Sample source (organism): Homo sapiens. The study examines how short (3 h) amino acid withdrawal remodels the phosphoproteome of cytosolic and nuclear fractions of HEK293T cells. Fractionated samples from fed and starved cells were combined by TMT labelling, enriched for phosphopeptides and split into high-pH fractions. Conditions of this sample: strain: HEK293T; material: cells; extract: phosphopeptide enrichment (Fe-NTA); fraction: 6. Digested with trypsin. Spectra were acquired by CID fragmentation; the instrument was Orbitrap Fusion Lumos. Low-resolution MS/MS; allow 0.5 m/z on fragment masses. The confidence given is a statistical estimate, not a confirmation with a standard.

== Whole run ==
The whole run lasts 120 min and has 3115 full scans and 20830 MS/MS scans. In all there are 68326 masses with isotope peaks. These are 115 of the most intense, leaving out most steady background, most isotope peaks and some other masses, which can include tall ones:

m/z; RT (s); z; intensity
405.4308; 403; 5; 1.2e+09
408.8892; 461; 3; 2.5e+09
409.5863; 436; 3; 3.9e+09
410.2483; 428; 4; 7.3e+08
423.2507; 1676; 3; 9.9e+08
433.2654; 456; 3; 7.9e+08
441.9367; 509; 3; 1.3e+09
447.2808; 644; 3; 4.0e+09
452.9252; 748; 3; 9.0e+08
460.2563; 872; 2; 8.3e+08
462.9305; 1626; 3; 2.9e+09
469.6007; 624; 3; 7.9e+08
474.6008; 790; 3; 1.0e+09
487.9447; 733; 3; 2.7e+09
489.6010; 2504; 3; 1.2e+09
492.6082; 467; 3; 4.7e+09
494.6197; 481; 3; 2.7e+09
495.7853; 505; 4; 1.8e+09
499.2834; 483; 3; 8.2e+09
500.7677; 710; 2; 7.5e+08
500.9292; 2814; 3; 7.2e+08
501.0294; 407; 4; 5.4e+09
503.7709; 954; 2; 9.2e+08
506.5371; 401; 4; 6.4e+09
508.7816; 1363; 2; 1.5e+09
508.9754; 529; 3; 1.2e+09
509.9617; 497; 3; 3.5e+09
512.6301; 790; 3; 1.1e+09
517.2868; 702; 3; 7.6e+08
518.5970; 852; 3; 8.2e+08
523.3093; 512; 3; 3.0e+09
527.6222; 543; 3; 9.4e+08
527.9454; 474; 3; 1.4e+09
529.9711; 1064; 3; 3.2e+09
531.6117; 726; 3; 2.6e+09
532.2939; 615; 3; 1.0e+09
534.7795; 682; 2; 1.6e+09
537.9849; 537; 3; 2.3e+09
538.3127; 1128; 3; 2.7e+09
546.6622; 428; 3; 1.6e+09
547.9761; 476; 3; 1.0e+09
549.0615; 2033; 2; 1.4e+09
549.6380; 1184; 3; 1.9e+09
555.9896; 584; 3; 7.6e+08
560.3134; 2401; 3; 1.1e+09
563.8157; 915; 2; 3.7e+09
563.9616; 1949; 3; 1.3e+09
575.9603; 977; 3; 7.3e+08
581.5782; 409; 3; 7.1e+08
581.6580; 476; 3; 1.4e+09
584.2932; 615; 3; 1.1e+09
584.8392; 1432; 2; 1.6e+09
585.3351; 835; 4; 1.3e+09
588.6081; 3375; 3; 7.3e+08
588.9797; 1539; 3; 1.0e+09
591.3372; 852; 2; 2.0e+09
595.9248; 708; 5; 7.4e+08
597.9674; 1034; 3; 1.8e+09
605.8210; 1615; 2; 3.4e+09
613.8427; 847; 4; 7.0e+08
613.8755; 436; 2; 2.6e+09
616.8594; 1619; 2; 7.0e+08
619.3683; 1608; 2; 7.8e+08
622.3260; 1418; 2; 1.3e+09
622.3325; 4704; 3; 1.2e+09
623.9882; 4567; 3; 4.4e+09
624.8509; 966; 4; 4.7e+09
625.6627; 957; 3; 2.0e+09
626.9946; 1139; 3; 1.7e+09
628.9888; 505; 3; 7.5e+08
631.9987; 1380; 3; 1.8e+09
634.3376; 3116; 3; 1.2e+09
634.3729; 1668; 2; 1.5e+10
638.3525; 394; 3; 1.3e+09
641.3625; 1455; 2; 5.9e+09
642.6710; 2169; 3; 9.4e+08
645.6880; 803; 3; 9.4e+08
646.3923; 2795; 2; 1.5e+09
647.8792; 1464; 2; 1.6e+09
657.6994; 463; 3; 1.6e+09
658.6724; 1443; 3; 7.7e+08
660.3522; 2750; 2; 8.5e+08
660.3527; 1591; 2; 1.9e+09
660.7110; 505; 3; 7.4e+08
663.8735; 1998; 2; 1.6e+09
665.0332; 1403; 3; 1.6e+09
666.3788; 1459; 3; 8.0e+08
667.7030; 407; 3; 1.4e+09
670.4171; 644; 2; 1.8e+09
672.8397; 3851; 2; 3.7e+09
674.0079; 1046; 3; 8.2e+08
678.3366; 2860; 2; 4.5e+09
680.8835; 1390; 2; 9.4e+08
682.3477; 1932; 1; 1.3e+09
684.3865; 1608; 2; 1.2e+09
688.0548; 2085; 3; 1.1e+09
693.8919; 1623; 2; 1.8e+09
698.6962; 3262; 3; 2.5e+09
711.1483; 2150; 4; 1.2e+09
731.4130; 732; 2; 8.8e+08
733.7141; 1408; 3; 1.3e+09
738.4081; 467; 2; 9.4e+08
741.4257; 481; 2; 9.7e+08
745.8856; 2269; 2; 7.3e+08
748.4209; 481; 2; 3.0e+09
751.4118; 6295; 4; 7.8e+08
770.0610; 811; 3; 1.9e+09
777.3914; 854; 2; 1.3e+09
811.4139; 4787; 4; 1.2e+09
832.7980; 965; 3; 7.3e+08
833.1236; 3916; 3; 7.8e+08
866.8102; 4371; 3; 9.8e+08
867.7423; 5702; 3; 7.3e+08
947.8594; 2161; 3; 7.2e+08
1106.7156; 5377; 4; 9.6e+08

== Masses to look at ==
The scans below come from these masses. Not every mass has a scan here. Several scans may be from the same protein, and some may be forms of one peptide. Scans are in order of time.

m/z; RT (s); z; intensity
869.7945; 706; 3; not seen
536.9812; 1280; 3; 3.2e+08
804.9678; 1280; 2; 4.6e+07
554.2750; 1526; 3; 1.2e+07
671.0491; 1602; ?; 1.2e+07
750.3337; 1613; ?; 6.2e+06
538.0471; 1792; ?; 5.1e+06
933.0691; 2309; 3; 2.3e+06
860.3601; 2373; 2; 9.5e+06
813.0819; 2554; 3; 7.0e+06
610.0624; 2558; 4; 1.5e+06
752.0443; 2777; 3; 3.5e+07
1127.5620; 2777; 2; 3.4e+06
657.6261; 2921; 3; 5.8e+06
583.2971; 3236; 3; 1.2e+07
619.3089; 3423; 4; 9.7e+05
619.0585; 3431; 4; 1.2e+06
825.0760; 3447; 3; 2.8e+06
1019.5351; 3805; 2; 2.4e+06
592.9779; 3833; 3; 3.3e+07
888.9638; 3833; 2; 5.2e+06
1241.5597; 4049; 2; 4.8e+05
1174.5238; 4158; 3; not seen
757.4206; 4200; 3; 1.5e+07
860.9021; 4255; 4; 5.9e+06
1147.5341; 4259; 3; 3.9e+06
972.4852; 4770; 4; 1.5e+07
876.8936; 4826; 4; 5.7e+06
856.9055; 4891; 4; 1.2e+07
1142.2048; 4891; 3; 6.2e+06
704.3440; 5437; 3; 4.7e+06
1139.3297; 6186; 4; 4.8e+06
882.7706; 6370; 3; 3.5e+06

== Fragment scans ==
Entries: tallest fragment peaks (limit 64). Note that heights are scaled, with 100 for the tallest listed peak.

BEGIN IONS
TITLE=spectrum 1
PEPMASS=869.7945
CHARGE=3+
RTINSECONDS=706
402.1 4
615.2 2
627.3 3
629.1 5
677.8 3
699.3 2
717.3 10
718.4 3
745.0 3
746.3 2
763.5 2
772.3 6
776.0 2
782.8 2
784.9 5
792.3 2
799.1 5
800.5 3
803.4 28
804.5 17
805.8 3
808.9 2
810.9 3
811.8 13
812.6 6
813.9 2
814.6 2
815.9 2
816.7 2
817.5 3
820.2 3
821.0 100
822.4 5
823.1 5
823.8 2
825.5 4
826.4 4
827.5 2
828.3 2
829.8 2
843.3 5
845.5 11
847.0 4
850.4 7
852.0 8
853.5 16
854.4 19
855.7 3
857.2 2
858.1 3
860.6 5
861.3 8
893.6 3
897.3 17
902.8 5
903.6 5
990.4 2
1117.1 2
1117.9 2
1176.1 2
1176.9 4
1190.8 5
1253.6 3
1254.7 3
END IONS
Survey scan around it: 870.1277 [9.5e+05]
Assigned peaks: {"y6-H2O": 699.3, "y6": 717.3, "y6 isotope": 718.4, "y7-H3PO4": 800.5, "b3": 803.4, "b3 isotope": 804.5, "b15^3+": 811.8, "y12-H2O^2+": 845.5, "y12^2+": 854.4, "b9^2+": 855.7, "b10-H3PO4^2+": 897.3, "b7": 1253.6, "b7 isotope": 1254.7}
Best candidate: (tmt)-TK(tmt)DPTHDVK(tmt)T(ph)PNTETR
Reliability: highly likely
Alternatives: none found
Protein: Cytoskeleton-associated protein 2 (CKAP2, Q8WWK9)

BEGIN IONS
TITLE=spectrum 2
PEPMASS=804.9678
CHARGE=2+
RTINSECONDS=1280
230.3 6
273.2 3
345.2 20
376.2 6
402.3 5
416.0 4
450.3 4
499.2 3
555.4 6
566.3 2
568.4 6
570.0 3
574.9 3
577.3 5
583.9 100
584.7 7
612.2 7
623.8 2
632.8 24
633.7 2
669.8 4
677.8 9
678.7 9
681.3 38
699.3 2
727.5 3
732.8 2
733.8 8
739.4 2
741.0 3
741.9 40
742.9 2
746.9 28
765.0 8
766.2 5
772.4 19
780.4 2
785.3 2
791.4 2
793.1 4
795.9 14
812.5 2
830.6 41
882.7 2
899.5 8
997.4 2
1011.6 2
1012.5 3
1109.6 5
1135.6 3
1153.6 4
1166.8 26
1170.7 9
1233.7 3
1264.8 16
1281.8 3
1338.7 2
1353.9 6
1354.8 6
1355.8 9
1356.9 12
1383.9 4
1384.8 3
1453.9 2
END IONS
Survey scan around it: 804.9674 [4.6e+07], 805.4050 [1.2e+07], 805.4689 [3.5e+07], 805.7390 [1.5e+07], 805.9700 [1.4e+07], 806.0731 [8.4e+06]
Assigned peaks: {"b1": 345.2, "y1": 376.2, "b2": 402.3, "y4-H3PO4^2+": 450.3, "b3": 499.2, "y6-H3PO4^2+": 555.4, "b7-H3PO4^2+": 568.4, "y7-H3PO4^2+": 583.9, "b4": 612.2, "y7^2+": 632.8, "b5-H3PO4": 681.3, "prec-H2O^2+": 795.9, "y3": 830.6, "y4-H3PO4": 899.5, "y6-H3PO4": 1109.6, "b7-H3PO4": 1135.6, "y7-H3PO4": 1166.8, "b7": 1233.7, "y7": 1264.8}
Best candidate: (tmt)-DGPIS(ph)PK(tmt)K(tmt)
Reliability: almost certain
Alternatives: none found
Protein: PH-interacting protein (PHIP, Q8WWQ0)

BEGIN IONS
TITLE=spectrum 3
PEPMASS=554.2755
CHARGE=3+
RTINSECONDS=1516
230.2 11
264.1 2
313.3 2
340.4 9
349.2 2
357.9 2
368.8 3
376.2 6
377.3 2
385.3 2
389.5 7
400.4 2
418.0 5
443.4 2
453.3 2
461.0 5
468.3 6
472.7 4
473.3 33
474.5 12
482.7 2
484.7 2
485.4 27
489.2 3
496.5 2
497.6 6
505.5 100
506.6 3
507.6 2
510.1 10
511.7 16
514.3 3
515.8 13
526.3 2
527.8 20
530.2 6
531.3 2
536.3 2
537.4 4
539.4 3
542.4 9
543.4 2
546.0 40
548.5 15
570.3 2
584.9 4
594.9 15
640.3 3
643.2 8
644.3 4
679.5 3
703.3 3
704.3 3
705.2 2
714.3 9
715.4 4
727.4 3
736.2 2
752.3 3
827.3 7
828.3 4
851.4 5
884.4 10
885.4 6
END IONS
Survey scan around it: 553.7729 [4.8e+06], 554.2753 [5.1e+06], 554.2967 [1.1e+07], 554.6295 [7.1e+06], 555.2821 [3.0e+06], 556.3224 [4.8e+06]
Assigned peaks: {"y5-H3PO4^2+": 368.8, "y1": 376.2, "y2": 473.3, "b7^2+": 511.7, "y3-H3PO4": 542.4, "y3-H3PO4 isotope": 543.4, "b8-H3PO4^2+": 546.0, "prec-H2O^3+": 548.5, "b8^2+": 594.9, "y3": 640.3, "b9^2+ or y9^2+": 643.2, "b4": 714.3, "b4 isotope": 715.4, "b5": 827.3, "b5 isotope": 828.3}
Best candidate: (tmt)-FS(ph)GLLHGS(ph)PK(tmt)
Reliability: highly likely
Alternatives: none found
Protein: Proline-serine-threonine phosphatase-interacting protein 1 (PSTPIP1, O43586)

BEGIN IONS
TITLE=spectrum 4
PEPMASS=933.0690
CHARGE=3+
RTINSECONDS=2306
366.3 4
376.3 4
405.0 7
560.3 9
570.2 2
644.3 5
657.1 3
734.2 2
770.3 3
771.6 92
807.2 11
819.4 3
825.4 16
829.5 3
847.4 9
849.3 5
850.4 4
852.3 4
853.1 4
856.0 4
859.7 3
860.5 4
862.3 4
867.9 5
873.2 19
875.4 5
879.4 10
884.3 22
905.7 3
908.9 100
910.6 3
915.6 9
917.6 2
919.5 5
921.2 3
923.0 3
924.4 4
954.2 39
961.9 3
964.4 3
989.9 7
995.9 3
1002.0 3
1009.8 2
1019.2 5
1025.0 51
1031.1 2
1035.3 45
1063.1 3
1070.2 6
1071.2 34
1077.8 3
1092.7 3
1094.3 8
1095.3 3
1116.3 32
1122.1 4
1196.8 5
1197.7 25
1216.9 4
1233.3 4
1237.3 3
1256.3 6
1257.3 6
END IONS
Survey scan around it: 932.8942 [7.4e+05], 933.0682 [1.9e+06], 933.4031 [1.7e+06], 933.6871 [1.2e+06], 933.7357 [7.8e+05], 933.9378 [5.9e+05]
Assigned peaks: none
Best candidate: no confident match

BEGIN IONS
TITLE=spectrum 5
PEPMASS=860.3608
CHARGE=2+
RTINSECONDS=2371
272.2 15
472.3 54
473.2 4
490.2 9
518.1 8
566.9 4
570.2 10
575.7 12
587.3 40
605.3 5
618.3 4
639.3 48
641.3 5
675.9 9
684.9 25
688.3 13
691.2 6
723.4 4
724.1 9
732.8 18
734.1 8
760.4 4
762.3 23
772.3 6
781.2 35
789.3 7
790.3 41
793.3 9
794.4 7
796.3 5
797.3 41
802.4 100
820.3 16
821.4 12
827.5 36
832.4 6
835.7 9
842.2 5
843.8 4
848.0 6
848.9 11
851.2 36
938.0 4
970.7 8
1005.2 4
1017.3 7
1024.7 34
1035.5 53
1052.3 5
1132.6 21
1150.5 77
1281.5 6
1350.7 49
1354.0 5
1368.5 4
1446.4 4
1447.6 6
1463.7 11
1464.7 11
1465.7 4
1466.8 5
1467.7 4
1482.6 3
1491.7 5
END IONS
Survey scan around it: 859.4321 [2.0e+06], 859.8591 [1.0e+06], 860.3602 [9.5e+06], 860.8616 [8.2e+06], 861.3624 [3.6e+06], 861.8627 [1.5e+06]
Assigned peaks: none
Best candidate: unknown

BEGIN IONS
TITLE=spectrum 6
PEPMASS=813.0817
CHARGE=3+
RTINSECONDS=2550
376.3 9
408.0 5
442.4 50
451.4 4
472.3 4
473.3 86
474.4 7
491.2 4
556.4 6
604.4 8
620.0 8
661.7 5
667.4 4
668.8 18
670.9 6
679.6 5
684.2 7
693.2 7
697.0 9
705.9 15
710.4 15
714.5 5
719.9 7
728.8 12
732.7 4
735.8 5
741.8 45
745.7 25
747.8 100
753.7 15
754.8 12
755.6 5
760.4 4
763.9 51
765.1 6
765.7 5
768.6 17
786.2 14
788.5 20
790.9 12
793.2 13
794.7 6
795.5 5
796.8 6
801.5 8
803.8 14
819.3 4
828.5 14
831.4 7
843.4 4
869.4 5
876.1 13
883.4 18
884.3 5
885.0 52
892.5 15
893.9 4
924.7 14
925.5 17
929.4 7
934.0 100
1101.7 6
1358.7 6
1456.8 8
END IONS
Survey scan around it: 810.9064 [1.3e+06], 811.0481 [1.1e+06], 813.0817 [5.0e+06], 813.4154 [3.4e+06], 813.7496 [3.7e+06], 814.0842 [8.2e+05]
Assigned peaks: {"y1": 376.3, "b3^2+": 408.0, "b4-H3PO4^2+": 442.4, "y2": 473.3, "y2 isotope": 474.4, "y3-H3PO4": 556.4, "b6^2+": 604.4, "b7-H3PO4^2+": 620.0, "b7^2+": 668.8, "b9-H3PO4^2+": 705.9, "b8-H2O^2+": 710.4, "y10^2+": 728.8, "b10^2+": 828.5, "y5-H3PO4": 831.4, "b11-H3PO4^2+": 843.4, "y12^2+": 869.4, "b4-H3PO4 or b11-H2O^2+": 883.4, "b11^2+": 892.5, "y5": 929.4, "b12-H3PO4^2+": 934.0, "y7": 1101.7, "y10-H3PO4": 1358.7, "y10": 1456.8}
Best candidate: (tmt)-K(tmt)LNS(ph)PEETAFQT(ph)PK(tmt)
Reliability: almost certain
Alternatives: none found
Protein: Nucleoporin NDC1 (NDC1, Q9BTX1)

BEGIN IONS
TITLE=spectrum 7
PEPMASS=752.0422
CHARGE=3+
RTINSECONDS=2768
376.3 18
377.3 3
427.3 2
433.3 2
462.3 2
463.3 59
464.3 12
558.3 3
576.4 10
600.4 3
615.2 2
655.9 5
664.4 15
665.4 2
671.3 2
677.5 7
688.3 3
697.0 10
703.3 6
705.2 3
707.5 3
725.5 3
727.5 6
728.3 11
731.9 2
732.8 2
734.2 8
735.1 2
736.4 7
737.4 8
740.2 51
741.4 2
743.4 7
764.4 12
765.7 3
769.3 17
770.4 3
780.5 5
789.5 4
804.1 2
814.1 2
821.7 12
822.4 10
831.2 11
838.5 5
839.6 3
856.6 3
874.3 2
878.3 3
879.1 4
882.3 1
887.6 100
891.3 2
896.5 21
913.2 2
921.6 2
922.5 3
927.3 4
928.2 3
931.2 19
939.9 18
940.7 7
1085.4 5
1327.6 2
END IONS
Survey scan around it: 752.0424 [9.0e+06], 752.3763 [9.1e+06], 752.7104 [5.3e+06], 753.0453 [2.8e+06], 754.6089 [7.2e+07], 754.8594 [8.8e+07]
Assigned peaks: {"y1": 376.3, "y1 isotope": 377.3, "b2-H3PO4": 427.3, "y2": 463.3, "y2 isotope": 464.3, "y3": 576.4, "b8^2+": 600.4, "b9-H3PO4^2+": 615.2, "b9^2+": 664.4, "b4-H3PO4": 671.3, "y4": 677.5, "b10-H3PO4^2+": 697.0, "b11-H3PO4^2+": 740.2, "y11^2+": 743.4, "y5": 764.4, "b4": 769.3, "b4 isotope": 770.4, "b11-H2O^2+": 780.5, "b11^2+": 789.5, "b12-H2O^2+": 831.2, "b13-H2O^2+": 887.6, "b13^2+": 896.5, "b14-H2O^2+": 931.2, "b14^2+ or y14-H2O^2+": 939.9, "b7": 1085.4, "b9": 1327.6}
Best candidate: (tmt)-QS(ph)MISTQNQYSTLSK(tmt)
Reliability: almost certain
Alternatives: none found
Protein: Serine/threonine-protein kinase N2 (PKN2, Q16513)

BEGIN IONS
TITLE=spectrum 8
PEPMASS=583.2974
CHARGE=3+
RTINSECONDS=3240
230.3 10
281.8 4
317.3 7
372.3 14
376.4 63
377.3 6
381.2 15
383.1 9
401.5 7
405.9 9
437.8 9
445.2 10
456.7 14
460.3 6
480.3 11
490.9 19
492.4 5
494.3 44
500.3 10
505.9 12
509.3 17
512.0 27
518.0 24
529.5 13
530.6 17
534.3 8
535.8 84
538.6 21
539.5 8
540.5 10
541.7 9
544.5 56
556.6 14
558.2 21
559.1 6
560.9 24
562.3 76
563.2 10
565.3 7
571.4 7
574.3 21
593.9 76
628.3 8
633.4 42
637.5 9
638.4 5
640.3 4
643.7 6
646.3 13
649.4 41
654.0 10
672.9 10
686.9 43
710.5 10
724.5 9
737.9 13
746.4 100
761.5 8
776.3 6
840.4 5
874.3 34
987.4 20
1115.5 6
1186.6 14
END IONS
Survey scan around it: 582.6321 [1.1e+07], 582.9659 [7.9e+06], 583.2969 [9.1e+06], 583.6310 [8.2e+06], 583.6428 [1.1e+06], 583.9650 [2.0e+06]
Assigned peaks: {"y2^2+": 281.8, "y3^2+": 317.3, "y1": 376.4, "y1 isotope": 377.3, "y4^2+": 381.2, "b5^2+ or y5^2+": 437.8, "b6-H3PO4^2+": 445.2, "b6^2+": 494.3, "b7-H3PO4^2+": 509.3, "b7^2+": 558.2, "y2": 562.3, "y2 isotope": 563.2, "b8^2+": 593.9, "y3": 633.4, "b9^2+": 686.9, "y9^2+": 724.5, "y4": 761.5, "b5-H3PO4": 776.3, "b5": 874.3, "b6": 987.4, "b7": 1115.5, "b8": 1186.6}
Best candidate: (tmt)-AQS(ph)YDIQAWK(tmt)
Reliability: highly likely
Alternatives: (tmt)-AQSY(ph)DIQAWK(tmt), less likely
The fragments leave the site open.
Protein: PH-interacting protein (PHIP, Q8WWQ0)

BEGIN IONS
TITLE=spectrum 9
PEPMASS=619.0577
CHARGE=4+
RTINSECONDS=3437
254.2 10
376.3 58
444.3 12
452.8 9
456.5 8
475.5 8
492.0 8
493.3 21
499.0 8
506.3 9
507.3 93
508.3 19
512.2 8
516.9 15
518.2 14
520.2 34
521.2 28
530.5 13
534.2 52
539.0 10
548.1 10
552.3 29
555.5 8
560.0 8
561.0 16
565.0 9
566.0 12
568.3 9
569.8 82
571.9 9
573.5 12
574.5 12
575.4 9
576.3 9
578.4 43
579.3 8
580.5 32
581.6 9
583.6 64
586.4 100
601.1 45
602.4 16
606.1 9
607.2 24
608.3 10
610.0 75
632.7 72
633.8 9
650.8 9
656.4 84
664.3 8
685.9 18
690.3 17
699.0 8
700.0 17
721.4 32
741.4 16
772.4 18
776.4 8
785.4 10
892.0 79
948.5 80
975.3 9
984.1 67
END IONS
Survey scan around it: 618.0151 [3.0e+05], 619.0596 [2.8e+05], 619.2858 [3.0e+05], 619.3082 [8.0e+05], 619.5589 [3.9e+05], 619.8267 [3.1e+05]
Assigned peaks: {"y2^2+": 254.2, "y1": 376.3, "y2": 507.3, "y2 isotope": 508.3, "b8-H3PO4^2+": 560.0, "y3": 578.4, "y3 isotope": 579.3, "y10^2+": 685.9, "b10-H2O^2+": 700.0, "y11^2+": 721.4, "b4": 741.4, "y12^2+": 785.4, "b13^2+": 892.0, "b14^2+": 948.5, "b15^2+": 984.1}
Best candidate: (tmt)-TS(ph)QDYQALTVHDNLAMK(tmt)
Reliability: about even
Alternatives: (tmt)-TSQDY(ph)QALTVHDNLAMK(tmt), less likely; (tmt)-T(ph)SQDYQALTVHDNLAMK(tmt), less likely
The fragments leave the site open.
Protein: Condensin complex subunit 3 (NCAPG, Q9BPX3)

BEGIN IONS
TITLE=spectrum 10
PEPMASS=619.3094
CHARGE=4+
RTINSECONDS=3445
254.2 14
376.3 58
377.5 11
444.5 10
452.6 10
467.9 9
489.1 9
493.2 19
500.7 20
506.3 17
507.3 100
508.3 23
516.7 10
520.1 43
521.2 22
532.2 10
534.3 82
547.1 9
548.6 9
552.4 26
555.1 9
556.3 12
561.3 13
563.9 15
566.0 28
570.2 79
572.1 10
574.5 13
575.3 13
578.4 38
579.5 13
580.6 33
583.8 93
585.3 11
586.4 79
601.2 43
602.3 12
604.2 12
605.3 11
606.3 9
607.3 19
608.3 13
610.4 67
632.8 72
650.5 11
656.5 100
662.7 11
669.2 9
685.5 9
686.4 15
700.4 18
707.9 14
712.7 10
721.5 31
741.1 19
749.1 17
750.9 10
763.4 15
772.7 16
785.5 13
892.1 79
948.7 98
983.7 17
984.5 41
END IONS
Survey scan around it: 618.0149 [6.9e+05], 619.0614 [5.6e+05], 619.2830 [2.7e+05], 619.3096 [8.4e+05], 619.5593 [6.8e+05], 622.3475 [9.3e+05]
Assigned peaks: {"y1": 376.3, "y1 isotope": 377.5, "y2": 507.3, "y2 isotope": 508.3, "y3": 578.4, "y3 isotope": 579.5, "b9-H3PO4^2+": 610.4, "y11^2+": 721.5, "b4": 741.1, "y12^2+": 785.5, "b13^2+": 892.1, "b14^2+": 948.7}
Best candidate: (tmt)-TS(ph)QDYQALTVHDNLAMK(tmt) as its M+1 isotope
Reliability: about even
Alternatives: (tmt)-T(ph)SQDYQALTVHDNLAMK(tmt) as its M+1 isotope, less likely; (tmt)-TSQDY(ph)QALTVHDNLAMK(tmt) as its M+1 isotope, less likely
The fragments leave the site open.
Protein: Condensin complex subunit 3 (NCAPG, Q9BPX3)

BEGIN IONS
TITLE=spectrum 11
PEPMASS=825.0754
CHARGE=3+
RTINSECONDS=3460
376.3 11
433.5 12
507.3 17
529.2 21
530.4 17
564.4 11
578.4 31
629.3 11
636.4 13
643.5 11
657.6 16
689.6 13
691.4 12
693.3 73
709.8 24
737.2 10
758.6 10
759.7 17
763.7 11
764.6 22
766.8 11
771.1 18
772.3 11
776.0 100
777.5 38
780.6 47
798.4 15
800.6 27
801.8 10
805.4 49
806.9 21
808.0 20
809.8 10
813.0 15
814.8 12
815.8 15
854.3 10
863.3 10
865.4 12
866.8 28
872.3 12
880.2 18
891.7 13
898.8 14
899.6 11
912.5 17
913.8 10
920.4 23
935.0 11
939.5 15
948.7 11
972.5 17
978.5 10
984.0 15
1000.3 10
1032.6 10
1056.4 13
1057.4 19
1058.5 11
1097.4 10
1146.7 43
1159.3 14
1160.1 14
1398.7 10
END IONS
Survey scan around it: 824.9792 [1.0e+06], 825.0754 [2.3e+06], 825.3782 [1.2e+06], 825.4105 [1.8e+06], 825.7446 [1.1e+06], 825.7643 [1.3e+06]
Assigned peaks: {"y1": 376.3, "y2": 507.3, "y7^2+": 529.2, "y3": 578.4, "y9^2+": 629.3, "y4": 691.4, "b11^2+": 777.5, "y5": 805.4, "y13^2+": 866.8, "y6": 920.4, "b15-H3PO4^2+": 935.0, "b14-H2O^2+": 939.5, "b14^2+": 948.7, "b15^2+": 984.0, "b16-H3PO4^2+": 1000.3, "y7": 1057.4, "y7 isotope": 1058.5}
Best candidate: (tmt)-TS(ph)QDYQALTVHDNLAMK(tmt)
Reliability: more likely than not
Alternatives: (tmt)-T(ph)SQDYQALTVHDNLAMK(tmt), less likely
The fragments leave the site open.
Protein: Condensin complex subunit 3 (NCAPG, Q9BPX3)

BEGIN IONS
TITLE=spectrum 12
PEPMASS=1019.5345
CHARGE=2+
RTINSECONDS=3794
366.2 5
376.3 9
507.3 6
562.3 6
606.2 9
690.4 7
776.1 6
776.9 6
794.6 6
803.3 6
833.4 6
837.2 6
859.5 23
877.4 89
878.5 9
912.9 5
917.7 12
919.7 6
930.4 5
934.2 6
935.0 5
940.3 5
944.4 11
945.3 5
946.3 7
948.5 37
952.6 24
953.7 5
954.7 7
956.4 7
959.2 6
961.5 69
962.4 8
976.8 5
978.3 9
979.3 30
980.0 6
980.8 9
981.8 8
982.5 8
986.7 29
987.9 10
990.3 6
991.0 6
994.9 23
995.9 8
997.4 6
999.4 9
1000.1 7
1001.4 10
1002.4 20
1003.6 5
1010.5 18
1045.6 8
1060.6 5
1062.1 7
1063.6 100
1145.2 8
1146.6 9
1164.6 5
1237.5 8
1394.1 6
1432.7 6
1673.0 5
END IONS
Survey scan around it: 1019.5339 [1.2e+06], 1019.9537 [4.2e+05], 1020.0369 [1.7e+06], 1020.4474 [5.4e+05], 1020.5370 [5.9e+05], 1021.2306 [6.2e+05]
Assigned peaks: {"y1": 376.3, "b2": 507.3, "y3": 562.3, "b3": 606.2, "y4": 690.4, "b5": 794.6, "y5": 803.3, "b6-H3PO4": 877.4, "b6-H3PO4 isotope": 878.5, "y6-H2O": 948.5, "prec-H2O^2+": 1010.5, "y7-H2O": 1045.6, "y7": 1063.6, "y8-H3PO4": 1146.6, "y10": 1432.7}
Best candidate: (tmt)-YNVSTT(ph)PYLQSVK(tmt)
Reliability: more likely than not
Alternatives: (tmt)-YNVS(ph)TTPYLQSVK(tmt), less likely; (tmt)-YNVST(ph)TPYLQSVK(tmt), less likely
The fragments leave the site open.
Protein: Cytoskeleton-associated protein 2 (CKAP2, Q8WWK9)

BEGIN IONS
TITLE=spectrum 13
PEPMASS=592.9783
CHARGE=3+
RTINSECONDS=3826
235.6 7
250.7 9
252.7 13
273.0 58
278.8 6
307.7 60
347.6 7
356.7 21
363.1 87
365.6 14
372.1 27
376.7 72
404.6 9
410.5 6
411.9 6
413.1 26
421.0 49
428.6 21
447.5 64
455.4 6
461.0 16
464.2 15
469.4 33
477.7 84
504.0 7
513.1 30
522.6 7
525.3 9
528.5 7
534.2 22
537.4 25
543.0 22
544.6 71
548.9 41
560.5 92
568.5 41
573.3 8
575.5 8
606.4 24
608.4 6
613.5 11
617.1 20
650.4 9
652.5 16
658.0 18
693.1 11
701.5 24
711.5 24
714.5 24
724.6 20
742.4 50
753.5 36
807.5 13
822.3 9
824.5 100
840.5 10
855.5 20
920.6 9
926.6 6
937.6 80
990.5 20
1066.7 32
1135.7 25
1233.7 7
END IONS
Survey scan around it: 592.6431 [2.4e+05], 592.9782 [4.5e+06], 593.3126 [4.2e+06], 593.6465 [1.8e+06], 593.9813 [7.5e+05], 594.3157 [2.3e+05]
Assigned peaks: {"y3^2+": 273.0, "b3^2+": 278.8, "b6-H2O^2+": 411.9, "b6^2+": 421.0, "y2-H2O": 455.4, "y6^2+": 469.4, "y8-H3PO4^2+": 513.1, "a3": 528.5, "b8^2+": 534.2, "y3": 544.6, "prec-H3PO4^3+": 560.5, "b9-H3PO4^2+": 568.5, "b9-H2O^2+": 608.4, "y4-H3PO4": 613.5, "b11-H3PO4^2+": 652.5, "b11^2+": 701.5, "y4": 711.5, "b6": 840.5, "y6-NH3": 920.6, "y6": 937.6, "b8": 1066.7, "b9-H3PO4": 1135.7, "b9": 1233.7}
Best candidate: (tmt)-TQPVQGEPS(ph)APK(tmt)
Reliability: less likely
Alternatives: (tmt)-T(ph)QPVQGEPSAPK(tmt), less likely
The fragments leave the site open.
Protein: Neural cell adhesion molecule 1 (NCAM1, P13591), if the peptide is right

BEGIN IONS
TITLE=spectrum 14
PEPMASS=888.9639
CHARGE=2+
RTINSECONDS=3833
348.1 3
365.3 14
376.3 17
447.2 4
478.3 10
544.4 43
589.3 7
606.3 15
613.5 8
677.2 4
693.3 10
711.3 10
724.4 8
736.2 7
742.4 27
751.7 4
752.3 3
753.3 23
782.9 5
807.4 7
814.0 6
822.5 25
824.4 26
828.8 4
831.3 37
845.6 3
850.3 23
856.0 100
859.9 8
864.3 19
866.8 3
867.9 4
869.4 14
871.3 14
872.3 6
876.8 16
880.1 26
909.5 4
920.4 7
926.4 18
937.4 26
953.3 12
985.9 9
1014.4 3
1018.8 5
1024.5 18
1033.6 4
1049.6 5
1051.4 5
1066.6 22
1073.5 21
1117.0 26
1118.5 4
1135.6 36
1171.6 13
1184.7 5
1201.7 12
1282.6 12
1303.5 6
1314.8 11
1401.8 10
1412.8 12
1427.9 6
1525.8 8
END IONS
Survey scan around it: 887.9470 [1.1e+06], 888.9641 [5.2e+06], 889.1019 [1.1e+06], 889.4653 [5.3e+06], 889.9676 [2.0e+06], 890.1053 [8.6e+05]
Assigned peaks: {"y1": 376.3, "y2": 447.2, "y3": 544.4, "y4-H3PO4": 613.5, "y4-H2O": 693.3, "y4": 711.3, "b6-H2O": 822.5, "prec-H2O^2+": 880.1, "y6-NH3": 920.4, "y6": 937.4, "y8-H3PO4": 1024.5, "b8-NH3": 1049.6, "b8": 1066.6, "b9-H3PO4": 1135.6, "b11-H3PO4": 1303.5, "b11": 1401.8}
Best candidate: (tmt)-TQPVQGEPS(ph)PAK(tmt)
Reliability: less likely
Alternatives: (tmt)-T(ph)QPVQGEPSAPK(tmt), less likely; (tmt)-TQPVQGEPS(ph)APK(tmt), less likely; (tmt)-PC(cam)T(ph)RLFSETK(tmt), less likely

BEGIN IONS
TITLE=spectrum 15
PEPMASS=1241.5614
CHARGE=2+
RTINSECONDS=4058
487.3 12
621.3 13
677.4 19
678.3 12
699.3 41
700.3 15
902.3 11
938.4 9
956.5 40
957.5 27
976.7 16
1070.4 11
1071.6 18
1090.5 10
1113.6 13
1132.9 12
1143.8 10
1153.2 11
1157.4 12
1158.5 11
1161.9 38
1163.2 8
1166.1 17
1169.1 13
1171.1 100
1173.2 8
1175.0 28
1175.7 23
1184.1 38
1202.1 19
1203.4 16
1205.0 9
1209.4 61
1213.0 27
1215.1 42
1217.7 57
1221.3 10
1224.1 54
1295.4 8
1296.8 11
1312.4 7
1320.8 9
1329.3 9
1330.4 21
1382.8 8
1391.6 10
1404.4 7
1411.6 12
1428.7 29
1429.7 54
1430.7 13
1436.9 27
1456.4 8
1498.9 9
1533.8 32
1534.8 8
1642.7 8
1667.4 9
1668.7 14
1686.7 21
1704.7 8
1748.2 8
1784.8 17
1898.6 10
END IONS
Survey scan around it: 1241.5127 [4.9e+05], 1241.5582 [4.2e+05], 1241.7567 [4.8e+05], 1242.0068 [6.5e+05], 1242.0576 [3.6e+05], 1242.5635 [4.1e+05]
Assigned peaks: {"b3": 487.3, "b5": 699.3, "b5 isotope": 700.3, "b8-H2O": 956.5, "b8-H2O isotope": 957.5, "y8 or y19^2+": 1070.4, "b9": 1071.6, "y9": 1157.4, "y11 or b13-H3PO4": 1411.6, "y16": 1898.6}
Best candidate: (tmt)-LGSPDSTSPSS(ph)SPTFWNYSR
Reliability: less likely
Alternatives: (tmt)-LGSPDSTSPSSS(ph)PTFWNYSR, less likely; (tmt)-LGSPDSTS(ph)PSSSPTFWNYSR, less likely; (tmt)-LGSPDS(ph)TSPSSSPTFWNYSR, less likely
The fragments leave the site open.
Protein: Transmembrane protein 209 (TMEM209, Q96SK2), if the peptide is right

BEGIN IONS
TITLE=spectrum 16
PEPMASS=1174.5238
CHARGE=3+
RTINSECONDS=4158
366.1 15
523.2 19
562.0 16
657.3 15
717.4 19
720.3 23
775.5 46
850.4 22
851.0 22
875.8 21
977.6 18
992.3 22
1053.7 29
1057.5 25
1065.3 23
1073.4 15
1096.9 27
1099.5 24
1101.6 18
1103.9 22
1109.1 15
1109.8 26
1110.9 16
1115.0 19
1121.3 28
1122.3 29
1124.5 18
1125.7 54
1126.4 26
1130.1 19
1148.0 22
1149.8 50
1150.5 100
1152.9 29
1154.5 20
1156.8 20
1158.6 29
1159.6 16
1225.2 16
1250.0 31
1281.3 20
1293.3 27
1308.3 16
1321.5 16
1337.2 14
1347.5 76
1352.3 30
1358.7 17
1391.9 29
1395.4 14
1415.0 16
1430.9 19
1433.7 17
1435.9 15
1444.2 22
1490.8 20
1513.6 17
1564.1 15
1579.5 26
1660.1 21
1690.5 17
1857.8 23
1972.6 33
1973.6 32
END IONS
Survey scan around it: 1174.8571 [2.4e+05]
Assigned peaks: {"b4": 717.4, "y5": 720.3, "y12^2+": 775.5, "y14^2+ or b6": 875.8, "b15-H2O^2+": 977.6, "y8": 1101.6, "b22-H3PO4^2+": 1352.3, "b23-H2O^2+": 1435.9, "b26-H2O^2+": 1564.1, "b14": 1857.8}
Best candidate: (tmt)-LWTSASDQQM(ox)TEFSNPS(ph)PSTS(ph)ISAEGK(tmt) as its M+1 isotope
Reliability: less likely
Alternatives: (tmt)-LWTSASDQQM(ox)TEFSNPSPS(ph)TS(ph)ISAEGK(tmt) as its M+1 isotope, less likely; (tmt)-LWTSASDQQM(ox)TEFSNPS(ph)PST(ph)SISAEGK(tmt) as its M+1 isotope, less likely
The fragments leave the site open.
Protein: Nucleoporin NDC1 (NDC1, Q9BTX1), if the peptide is right

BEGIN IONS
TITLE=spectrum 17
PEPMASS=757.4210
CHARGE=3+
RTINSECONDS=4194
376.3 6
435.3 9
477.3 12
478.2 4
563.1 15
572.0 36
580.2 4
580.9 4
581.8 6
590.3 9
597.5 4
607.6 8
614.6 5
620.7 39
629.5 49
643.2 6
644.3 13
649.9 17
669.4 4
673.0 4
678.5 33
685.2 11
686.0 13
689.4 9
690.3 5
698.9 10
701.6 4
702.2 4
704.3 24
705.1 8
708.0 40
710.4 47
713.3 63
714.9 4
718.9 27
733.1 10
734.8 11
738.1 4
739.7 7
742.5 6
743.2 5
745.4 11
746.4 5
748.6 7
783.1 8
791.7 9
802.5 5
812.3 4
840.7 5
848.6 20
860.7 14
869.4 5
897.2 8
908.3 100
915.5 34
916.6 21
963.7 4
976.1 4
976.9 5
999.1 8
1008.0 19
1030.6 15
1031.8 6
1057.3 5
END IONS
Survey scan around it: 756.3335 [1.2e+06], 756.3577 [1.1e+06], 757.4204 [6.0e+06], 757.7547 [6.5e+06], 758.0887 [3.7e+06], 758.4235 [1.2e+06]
Assigned peaks: {"y1": 376.3, "y2": 477.3, "y2 isotope": 478.2, "b7^2+": 563.1, "b8-H3PO4^2+": 572.0, "y3": 590.3, "b8^2+": 620.7, "b9-H3PO4^2+": 629.5, "b4-H3PO4": 643.2, "b9^2+": 678.5, "b10-H3PO4^2+": 686.0, "y4": 689.4, "y4 isotope": 690.3, "y10^2+": 708.0, "b10^2+": 734.8, "b11-H3PO4^2+": 742.5, "b11^2+ or b12-H3PO4^2+": 791.7, "y5": 802.5, "b13-H3PO4^2+": 848.6, "y6": 915.5, "y6 isotope": 916.6, "y7": 1030.6, "y7 isotope": 1031.8}
Best candidate: (tmt)-S(ph)TSRDRLDDIIVLTK(tmt)
Reliability: about even
Alternatives: (tmt)-STS(ph)RDRLDDIIVLTK(tmt), less likely; (tmt)-ST(ph)SRDRLDDIIVLTK(tmt), less likely
The fragments leave the site open.
Protein: LysM and putative peptidoglycan-binding domain-containing protein 3 (LYSMD3, Q7Z3D4)

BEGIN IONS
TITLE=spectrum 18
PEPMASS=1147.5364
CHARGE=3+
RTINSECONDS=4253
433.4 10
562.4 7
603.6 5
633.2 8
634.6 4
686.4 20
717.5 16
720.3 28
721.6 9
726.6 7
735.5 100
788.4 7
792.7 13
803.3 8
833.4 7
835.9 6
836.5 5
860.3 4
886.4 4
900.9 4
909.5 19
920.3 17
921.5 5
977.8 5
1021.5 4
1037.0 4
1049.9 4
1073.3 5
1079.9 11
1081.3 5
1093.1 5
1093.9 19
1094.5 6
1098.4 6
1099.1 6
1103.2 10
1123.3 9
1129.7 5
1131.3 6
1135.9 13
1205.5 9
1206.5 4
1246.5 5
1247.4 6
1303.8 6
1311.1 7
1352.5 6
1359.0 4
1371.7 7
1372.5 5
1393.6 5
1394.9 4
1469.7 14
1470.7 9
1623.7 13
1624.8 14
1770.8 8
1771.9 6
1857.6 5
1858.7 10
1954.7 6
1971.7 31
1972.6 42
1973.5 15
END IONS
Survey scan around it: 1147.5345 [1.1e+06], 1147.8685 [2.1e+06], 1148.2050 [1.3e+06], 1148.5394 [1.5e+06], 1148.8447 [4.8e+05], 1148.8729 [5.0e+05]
Assigned peaks: {"y2": 433.4, "y3": 562.4, "y4": 633.2, "y12-H3PO4^2+": 686.4, "b4": 717.5, "y5": 720.3, "y12^2+": 735.5, "b5": 788.4, "y13^2+": 792.7, "y6": 833.4, "y14^2+": 835.9, "y15-H3PO4^2+": 860.3, "y15^2+": 909.5, "y7": 920.3, "y7 isotope": 921.5, "y8": 1021.5, "y10": 1205.5, "y10 isotope": 1206.5, "b9": 1246.5, "y12-H3PO4": 1371.7, "b10": 1393.6, "y12": 1469.7, "y12 isotope": 1470.7, "b12": 1623.7, "b12 isotope": 1624.8, "b13": 1770.8, "b13 isotope": 1771.9, "b15": 1971.7}
Best candidate: (tmt)-LWTSASDQQM(ox)TEFSNPS(ph)PSTSISAEGK(tmt)
Reliability: highly likely
Alternatives: none found
Protein: Nucleoporin NDC1 (NDC1, Q9BTX1)

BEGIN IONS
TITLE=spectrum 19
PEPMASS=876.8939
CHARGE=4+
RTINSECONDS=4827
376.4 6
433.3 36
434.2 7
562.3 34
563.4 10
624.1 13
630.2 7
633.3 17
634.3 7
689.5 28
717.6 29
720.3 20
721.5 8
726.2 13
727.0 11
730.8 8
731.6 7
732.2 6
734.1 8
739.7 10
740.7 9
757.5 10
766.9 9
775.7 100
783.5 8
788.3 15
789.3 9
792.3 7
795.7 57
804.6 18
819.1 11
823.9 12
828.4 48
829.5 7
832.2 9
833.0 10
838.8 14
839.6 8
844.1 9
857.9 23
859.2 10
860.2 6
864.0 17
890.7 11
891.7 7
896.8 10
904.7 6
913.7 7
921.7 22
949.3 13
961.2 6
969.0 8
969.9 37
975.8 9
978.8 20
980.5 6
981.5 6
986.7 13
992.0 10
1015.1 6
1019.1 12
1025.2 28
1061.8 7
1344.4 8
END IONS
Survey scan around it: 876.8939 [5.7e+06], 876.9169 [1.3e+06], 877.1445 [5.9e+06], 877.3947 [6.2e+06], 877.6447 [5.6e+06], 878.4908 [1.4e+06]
Assigned peaks: {"y1": 376.4, "y2": 433.3, "y2 isotope": 434.2, "y3": 562.3, "y3 isotope": 563.4, "b3": 630.2, "y4": 633.3, "y4 isotope": 634.3, "a4 or b10^2+": 689.5, "y5": 720.3, "y5 isotope": 721.5, "y12^2+": 775.7, "y13-H3PO4^2+": 783.5, "b5": 788.3, "b5 isotope": 789.3, "y13^2+": 832.2, "b14^2+": 921.7, "y15^2+": 949.3, "b15^2+": 978.8, "b17-H3PO4^2+": 1061.8, "b22-H3PO4^2+": 1344.4}
Best candidate: (tmt)-LWTSASDQQMTEFSNPS(ph)PSTS(ph)ISAEGK(tmt)
Reliability: less likely
Alternatives: (tmt)-LWTSASDQQMTEFSNPS(ph)PS(ph)TSISAEGK(tmt), less likely; (tmt)-LWTSASDQQMTEFSNPSPS(ph)TS(ph)ISAEGK(tmt), less likely; (tmt)-LWTSASDQQMTEFSNPS(ph)PST(ph)SISAEGK(tmt), less likely
The fragments leave the site open.
Protein: Nucleoporin NDC1 (NDC1, Q9BTX1), if the peptide is right

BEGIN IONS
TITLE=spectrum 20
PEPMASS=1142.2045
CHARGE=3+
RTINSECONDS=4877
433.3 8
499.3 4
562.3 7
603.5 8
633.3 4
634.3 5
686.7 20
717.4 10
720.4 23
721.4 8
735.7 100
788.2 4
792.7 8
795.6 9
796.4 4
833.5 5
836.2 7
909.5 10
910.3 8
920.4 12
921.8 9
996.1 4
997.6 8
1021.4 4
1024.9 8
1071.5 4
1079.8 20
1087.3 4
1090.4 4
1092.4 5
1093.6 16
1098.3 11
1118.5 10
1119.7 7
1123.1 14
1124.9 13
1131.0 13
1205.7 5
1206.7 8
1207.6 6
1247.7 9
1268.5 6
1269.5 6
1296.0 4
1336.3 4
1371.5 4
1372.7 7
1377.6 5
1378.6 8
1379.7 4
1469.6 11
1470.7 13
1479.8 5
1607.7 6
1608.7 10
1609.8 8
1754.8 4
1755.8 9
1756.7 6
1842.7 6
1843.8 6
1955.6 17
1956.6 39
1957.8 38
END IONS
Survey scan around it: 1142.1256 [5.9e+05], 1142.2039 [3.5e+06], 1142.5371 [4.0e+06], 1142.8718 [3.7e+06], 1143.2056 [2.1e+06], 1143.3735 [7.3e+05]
Compared with scan 18, this peptide measures about 16.00 Da lighter. Recurring here: scan 18's y5, y6, y7, y8, y10, y12, y12^2+ and y15^2+. Moved by the same mass: that scan's b10 to 1377.6, b12 to 1607.7, b13 to 1754.8.
Assigned peaks: {"y2": 433.3, "y3": 562.3, "y4": 633.3, "y11^2+": 686.7, "b4": 717.4, "y5": 720.4, "y5 isotope": 721.4, "y12^2+": 735.7, "y6": 833.5, "y15^2+": 909.5, "y7": 920.4, "b14^2+": 921.8, "y8": 1021.4, "y17^2+": 1024.9, "b8": 1118.5, "y10": 1205.7, "b21-H3PO4^2+": 1247.7, "y12-H3PO4": 1371.5, "y11": 1372.7, "b10": 1377.6, "y12": 1469.6, "b12": 1607.7, "b13": 1754.8}
Best candidate: (tmt)-LWTSASDQQMTEFSNPS(ph)PSTSISAEGK(tmt)
Reliability: almost certain
Alternatives: none found
Protein: Nucleoporin NDC1 (NDC1, Q9BTX1)

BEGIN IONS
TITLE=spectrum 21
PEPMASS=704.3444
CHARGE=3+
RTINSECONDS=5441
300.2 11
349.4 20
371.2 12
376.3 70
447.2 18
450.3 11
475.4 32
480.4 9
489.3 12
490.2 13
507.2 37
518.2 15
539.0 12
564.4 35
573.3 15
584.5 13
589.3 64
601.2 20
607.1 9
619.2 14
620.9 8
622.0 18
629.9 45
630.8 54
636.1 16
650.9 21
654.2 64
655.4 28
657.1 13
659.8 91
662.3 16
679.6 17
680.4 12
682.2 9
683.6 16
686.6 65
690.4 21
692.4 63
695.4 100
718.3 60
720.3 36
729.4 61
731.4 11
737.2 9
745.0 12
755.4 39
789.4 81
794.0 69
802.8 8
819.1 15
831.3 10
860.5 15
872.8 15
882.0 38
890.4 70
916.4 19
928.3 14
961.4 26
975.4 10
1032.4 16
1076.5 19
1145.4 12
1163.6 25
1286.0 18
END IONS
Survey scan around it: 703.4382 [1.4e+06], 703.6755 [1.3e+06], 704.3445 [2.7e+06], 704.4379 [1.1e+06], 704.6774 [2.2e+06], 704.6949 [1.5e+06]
Assigned peaks: {"y3": 349.4, "y4": 450.3, "y5-H2O": 489.3, "y5-NH3": 490.2, "y5": 507.2, "y9^2+": 518.2, "b8-H3PO4^2+": 573.3, "b3": 584.5, "b9-H3PO4^2+": 629.9, "y6": 654.2, "b10-H2O^2+": 720.3, "b10^2+": 729.4, "b4": 731.4, "y7-H2O": 737.2, "y7": 755.4, "b11-H2O^2+": 794.0, "b11^2+": 802.8, "b12^2+": 831.3, "b5": 860.5, "b13^2+": 882.0, "b14-H2O^2+": 916.4, "b6": 975.4, "b7": 1076.5}
Best candidate: (tmt)-QLLFEDTS(ph)LTFGTSSR
Reliability: more likely than not
Alternatives: (tmt)-QLLFEDT(ph)SLTFGTSSR, less likely
The fragments leave the site open.
Protein: PH-interacting protein (PHIP, Q8WWQ0)

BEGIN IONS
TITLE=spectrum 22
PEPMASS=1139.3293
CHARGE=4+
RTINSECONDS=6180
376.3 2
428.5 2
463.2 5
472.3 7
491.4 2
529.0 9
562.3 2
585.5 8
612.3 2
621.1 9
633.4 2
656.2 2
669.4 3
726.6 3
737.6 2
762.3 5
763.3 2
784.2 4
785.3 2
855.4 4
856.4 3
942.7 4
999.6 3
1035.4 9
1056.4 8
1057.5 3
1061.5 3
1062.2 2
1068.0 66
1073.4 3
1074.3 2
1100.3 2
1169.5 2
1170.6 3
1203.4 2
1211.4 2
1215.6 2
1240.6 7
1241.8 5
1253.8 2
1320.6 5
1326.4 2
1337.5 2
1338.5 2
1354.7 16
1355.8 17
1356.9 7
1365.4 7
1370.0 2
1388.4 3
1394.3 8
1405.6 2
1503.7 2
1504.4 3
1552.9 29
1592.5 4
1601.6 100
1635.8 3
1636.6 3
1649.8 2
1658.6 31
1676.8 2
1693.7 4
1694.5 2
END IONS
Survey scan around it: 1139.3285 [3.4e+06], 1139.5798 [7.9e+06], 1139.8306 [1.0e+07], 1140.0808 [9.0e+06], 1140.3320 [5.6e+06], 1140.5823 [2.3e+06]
Assigned peaks: {"y2": 463.2, "b2": 472.3, "b9^2+": 529.0, "y3": 562.3, "b10^2+": 585.5, "b11^2+": 621.1, "y4": 633.4, "b4": 656.2, "y5": 762.3, "y5 isotope": 763.3, "b5": 784.2, "b5 isotope": 785.3, "b6": 855.4, "b6 isotope": 856.4, "b8": 999.6, "y8": 1035.4, "b9": 1056.4, "b9 isotope": 1057.5, "y27^3+": 1068.0, "b10": 1169.5, "b11": 1240.6, "b11 isotope": 1241.8, "b12-NH3": 1337.5, "b12-NH3 isotope": 1338.5, "b12": 1354.7, "y37-H2O^3+": 1355.8, "y23^2+": 1405.6}
Best candidate: (tmt)-ELPSQASGGLANPPPVNLEDS(ph)LDEDLIRNPASSVEAVSK(tmt)
Reliability: about even
Alternatives: (tmt)-ELPSQASGGLANPPPVNLEDSLDEDLIRNPAS(ph)SVEAVSK(tmt), less likely; (tmt)-ELPSQASGGLANPPPVNLEDSLDEDLIRNPASS(ph)VEAVSK(tmt), less likely
The fragments leave the site open.
Protein: Ubinuclein-1 (UBN1, Q9NPG3)

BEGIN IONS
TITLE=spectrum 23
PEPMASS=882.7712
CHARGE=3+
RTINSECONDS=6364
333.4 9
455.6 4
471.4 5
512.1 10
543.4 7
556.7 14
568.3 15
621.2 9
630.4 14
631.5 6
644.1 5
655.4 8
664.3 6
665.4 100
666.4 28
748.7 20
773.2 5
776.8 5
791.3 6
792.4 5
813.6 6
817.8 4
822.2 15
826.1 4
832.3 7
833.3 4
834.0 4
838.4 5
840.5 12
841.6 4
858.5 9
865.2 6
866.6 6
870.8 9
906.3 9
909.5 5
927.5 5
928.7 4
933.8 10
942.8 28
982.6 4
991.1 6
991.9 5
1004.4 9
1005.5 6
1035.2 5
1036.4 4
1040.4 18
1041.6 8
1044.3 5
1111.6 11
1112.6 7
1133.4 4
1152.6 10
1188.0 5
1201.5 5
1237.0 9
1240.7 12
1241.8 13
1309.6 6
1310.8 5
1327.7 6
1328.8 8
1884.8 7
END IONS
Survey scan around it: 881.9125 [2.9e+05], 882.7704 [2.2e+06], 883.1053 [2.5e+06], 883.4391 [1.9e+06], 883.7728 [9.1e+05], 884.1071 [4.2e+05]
Assigned peaks: {"y6^2+": 333.4, "b3": 543.4, "y5": 568.3, "b4": 630.4, "b4 isotope": 631.5, "b11^2+": 664.3, "y6": 665.4, "y6 isotope": 666.4, "y8-H3PO4": 791.3, "b13^2+": 822.2, "y7": 832.3, "y7 isotope": 833.3, "b6": 840.5, "b6 isotope": 841.6, "y9-H3PO4": 906.3, "b7-H2O": 909.5, "b7": 927.5, "b7 isotope": 928.7, "b16-H3PO4^2+": 942.8, "b16-H2O^2+": 982.6, "b17-H3PO4^2+": 991.1, "y9": 1004.4, "y9 isotope": 1005.5, "b17^2+": 1040.4, "b9": 1111.6, "b9 isotope": 1112.6, "y10": 1133.4, "y21^2+ or b20-H3PO4^2+": 1152.6, "b21-H3PO4^2+": 1188.0, "b21^2+": 1237.0, "b10": 1240.7, "b11-H2O": 1309.6, "b11-H2O isotope": 1310.8, "b11": 1327.7}
Best candidate: (tmt)-LSLSPISLAESWEDGS(ph)PPPQAR
Reliability: almost certain
Alternatives: none found
Protein: Uncharacterized protein C1orf226 (C1orf226, A1L170)

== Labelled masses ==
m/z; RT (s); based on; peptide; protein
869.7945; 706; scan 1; (tmt)-TK(tmt)DPTHDVK(tmt)T(ph)PNTETR; CKAP2
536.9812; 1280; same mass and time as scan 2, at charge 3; (tmt)-DGPIS(ph)PK(tmt)K(tmt); PHIP
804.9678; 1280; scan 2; (tmt)-DGPIS(ph)PK(tmt)K(tmt); PHIP
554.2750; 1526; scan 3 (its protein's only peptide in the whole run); (tmt)-FS(ph)GLLHGS(ph)PK(tmt); PSTPIP1 (rests on one peptide)
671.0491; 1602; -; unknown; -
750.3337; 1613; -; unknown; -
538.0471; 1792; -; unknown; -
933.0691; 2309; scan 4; unknown; -
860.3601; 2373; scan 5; unknown; -
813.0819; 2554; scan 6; (tmt)-K(tmt)LNS(ph)PEETAFQT(ph)PK(tmt); NDC1
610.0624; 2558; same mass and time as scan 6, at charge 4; (tmt)-K(tmt)LNS(ph)PEETAFQT(ph)PK(tmt); NDC1
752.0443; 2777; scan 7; (tmt)-QS(ph)MISTQNQYSTLSK(tmt); PKN2
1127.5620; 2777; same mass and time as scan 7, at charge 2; (tmt)-QS(ph)MISTQNQYSTLSK(tmt); PKN2
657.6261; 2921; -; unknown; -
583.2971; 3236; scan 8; (tmt)-AQS(ph)YDIQAWK(tmt) (site uncertain); PHIP
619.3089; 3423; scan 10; (tmt)-TS(ph)QDYQALTVHDNLAMK(tmt) as its M+1 isotope (site uncertain); NCAPG
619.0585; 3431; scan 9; (tmt)-TS(ph)QDYQALTVHDNLAMK(tmt) (site uncertain); NCAPG
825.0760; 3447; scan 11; (tmt)-TS(ph)QDYQALTVHDNLAMK(tmt) (site uncertain); NCAPG
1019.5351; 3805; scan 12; (tmt)-YNVSTT(ph)PYLQSVK(tmt) (site uncertain); CKAP2
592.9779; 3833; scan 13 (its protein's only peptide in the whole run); (tmt)-TQPVQGEPS(ph)APK(tmt) (only a guess); NCAM1, if the peptide is right (rests on one peptide)
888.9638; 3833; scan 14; (tmt)-TQPVQGEPS(ph)PAK(tmt) (only a guess); -
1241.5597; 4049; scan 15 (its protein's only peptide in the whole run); (tmt)-LGSPDSTSPSS(ph)SPTFWNYSR (only a guess); TMEM209, if the peptide is right (rests on one peptide)
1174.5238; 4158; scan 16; (tmt)-LWTSASDQQM(ox)TEFSNPS(ph)PSTS(ph)ISAEGK(tmt) as its M+1 isotope (only a guess); NDC1, if the peptide is right
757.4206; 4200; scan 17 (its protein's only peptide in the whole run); (tmt)-S(ph)TSRDRLDDIIVLTK(tmt) (site uncertain); LYSMD3 (rests on one peptide)
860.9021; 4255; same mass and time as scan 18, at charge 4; (tmt)-LWTSASDQQM(ox)TEFSNPS(ph)PSTSISAEGK(tmt); NDC1
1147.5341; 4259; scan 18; (tmt)-LWTSASDQQM(ox)TEFSNPS(ph)PSTSISAEGK(tmt); NDC1
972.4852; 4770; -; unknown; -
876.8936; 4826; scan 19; (tmt)-LWTSASDQQMTEFSNPS(ph)PSTS(ph)ISAEGK(tmt) (only a guess); NDC1, if the peptide is right
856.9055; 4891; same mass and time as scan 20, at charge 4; (tmt)-LWTSASDQQMTEFSNPS(ph)PSTSISAEGK(tmt); NDC1
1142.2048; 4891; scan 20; (tmt)-LWTSASDQQMTEFSNPS(ph)PSTSISAEGK(tmt); NDC1
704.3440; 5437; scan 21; (tmt)-QLLFEDTS(ph)LTFGTSSR (site uncertain); PHIP
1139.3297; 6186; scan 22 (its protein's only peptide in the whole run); (tmt)-ELPSQASGGLANPPPVNLEDS(ph)LDEDLIRNPASSVEAVSK(tmt) (site uncertain); UBN1 (rests on one peptide)
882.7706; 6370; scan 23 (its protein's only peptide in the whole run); (tmt)-LSLSPISLAESWEDGS(ph)PPPQAR; C1orf226 (rests on one peptide)

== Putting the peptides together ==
- Scans 1 and 12: 2 peptides of Cytoskeleton-associated protein 2 (CKAP2, Q8WWK9). These scans cover residues 570-585 and 592-604 of its 683 residues.
- Scans 2, 8 and 21: 3 peptides of PH-interacting protein (PHIP, Q8WWQ0). These scans cover residues 907-914, 1313-1322 and 1789-1804 of its 1821 residues.
- Scans 6, 18 and 20: 2 peptides of Nucleoporin NDC1 (NDC1, Q9BTX1). These scans cover residues 403-416 and 484-510 of its 674 residues. Scans 16 and 19 may belong here too.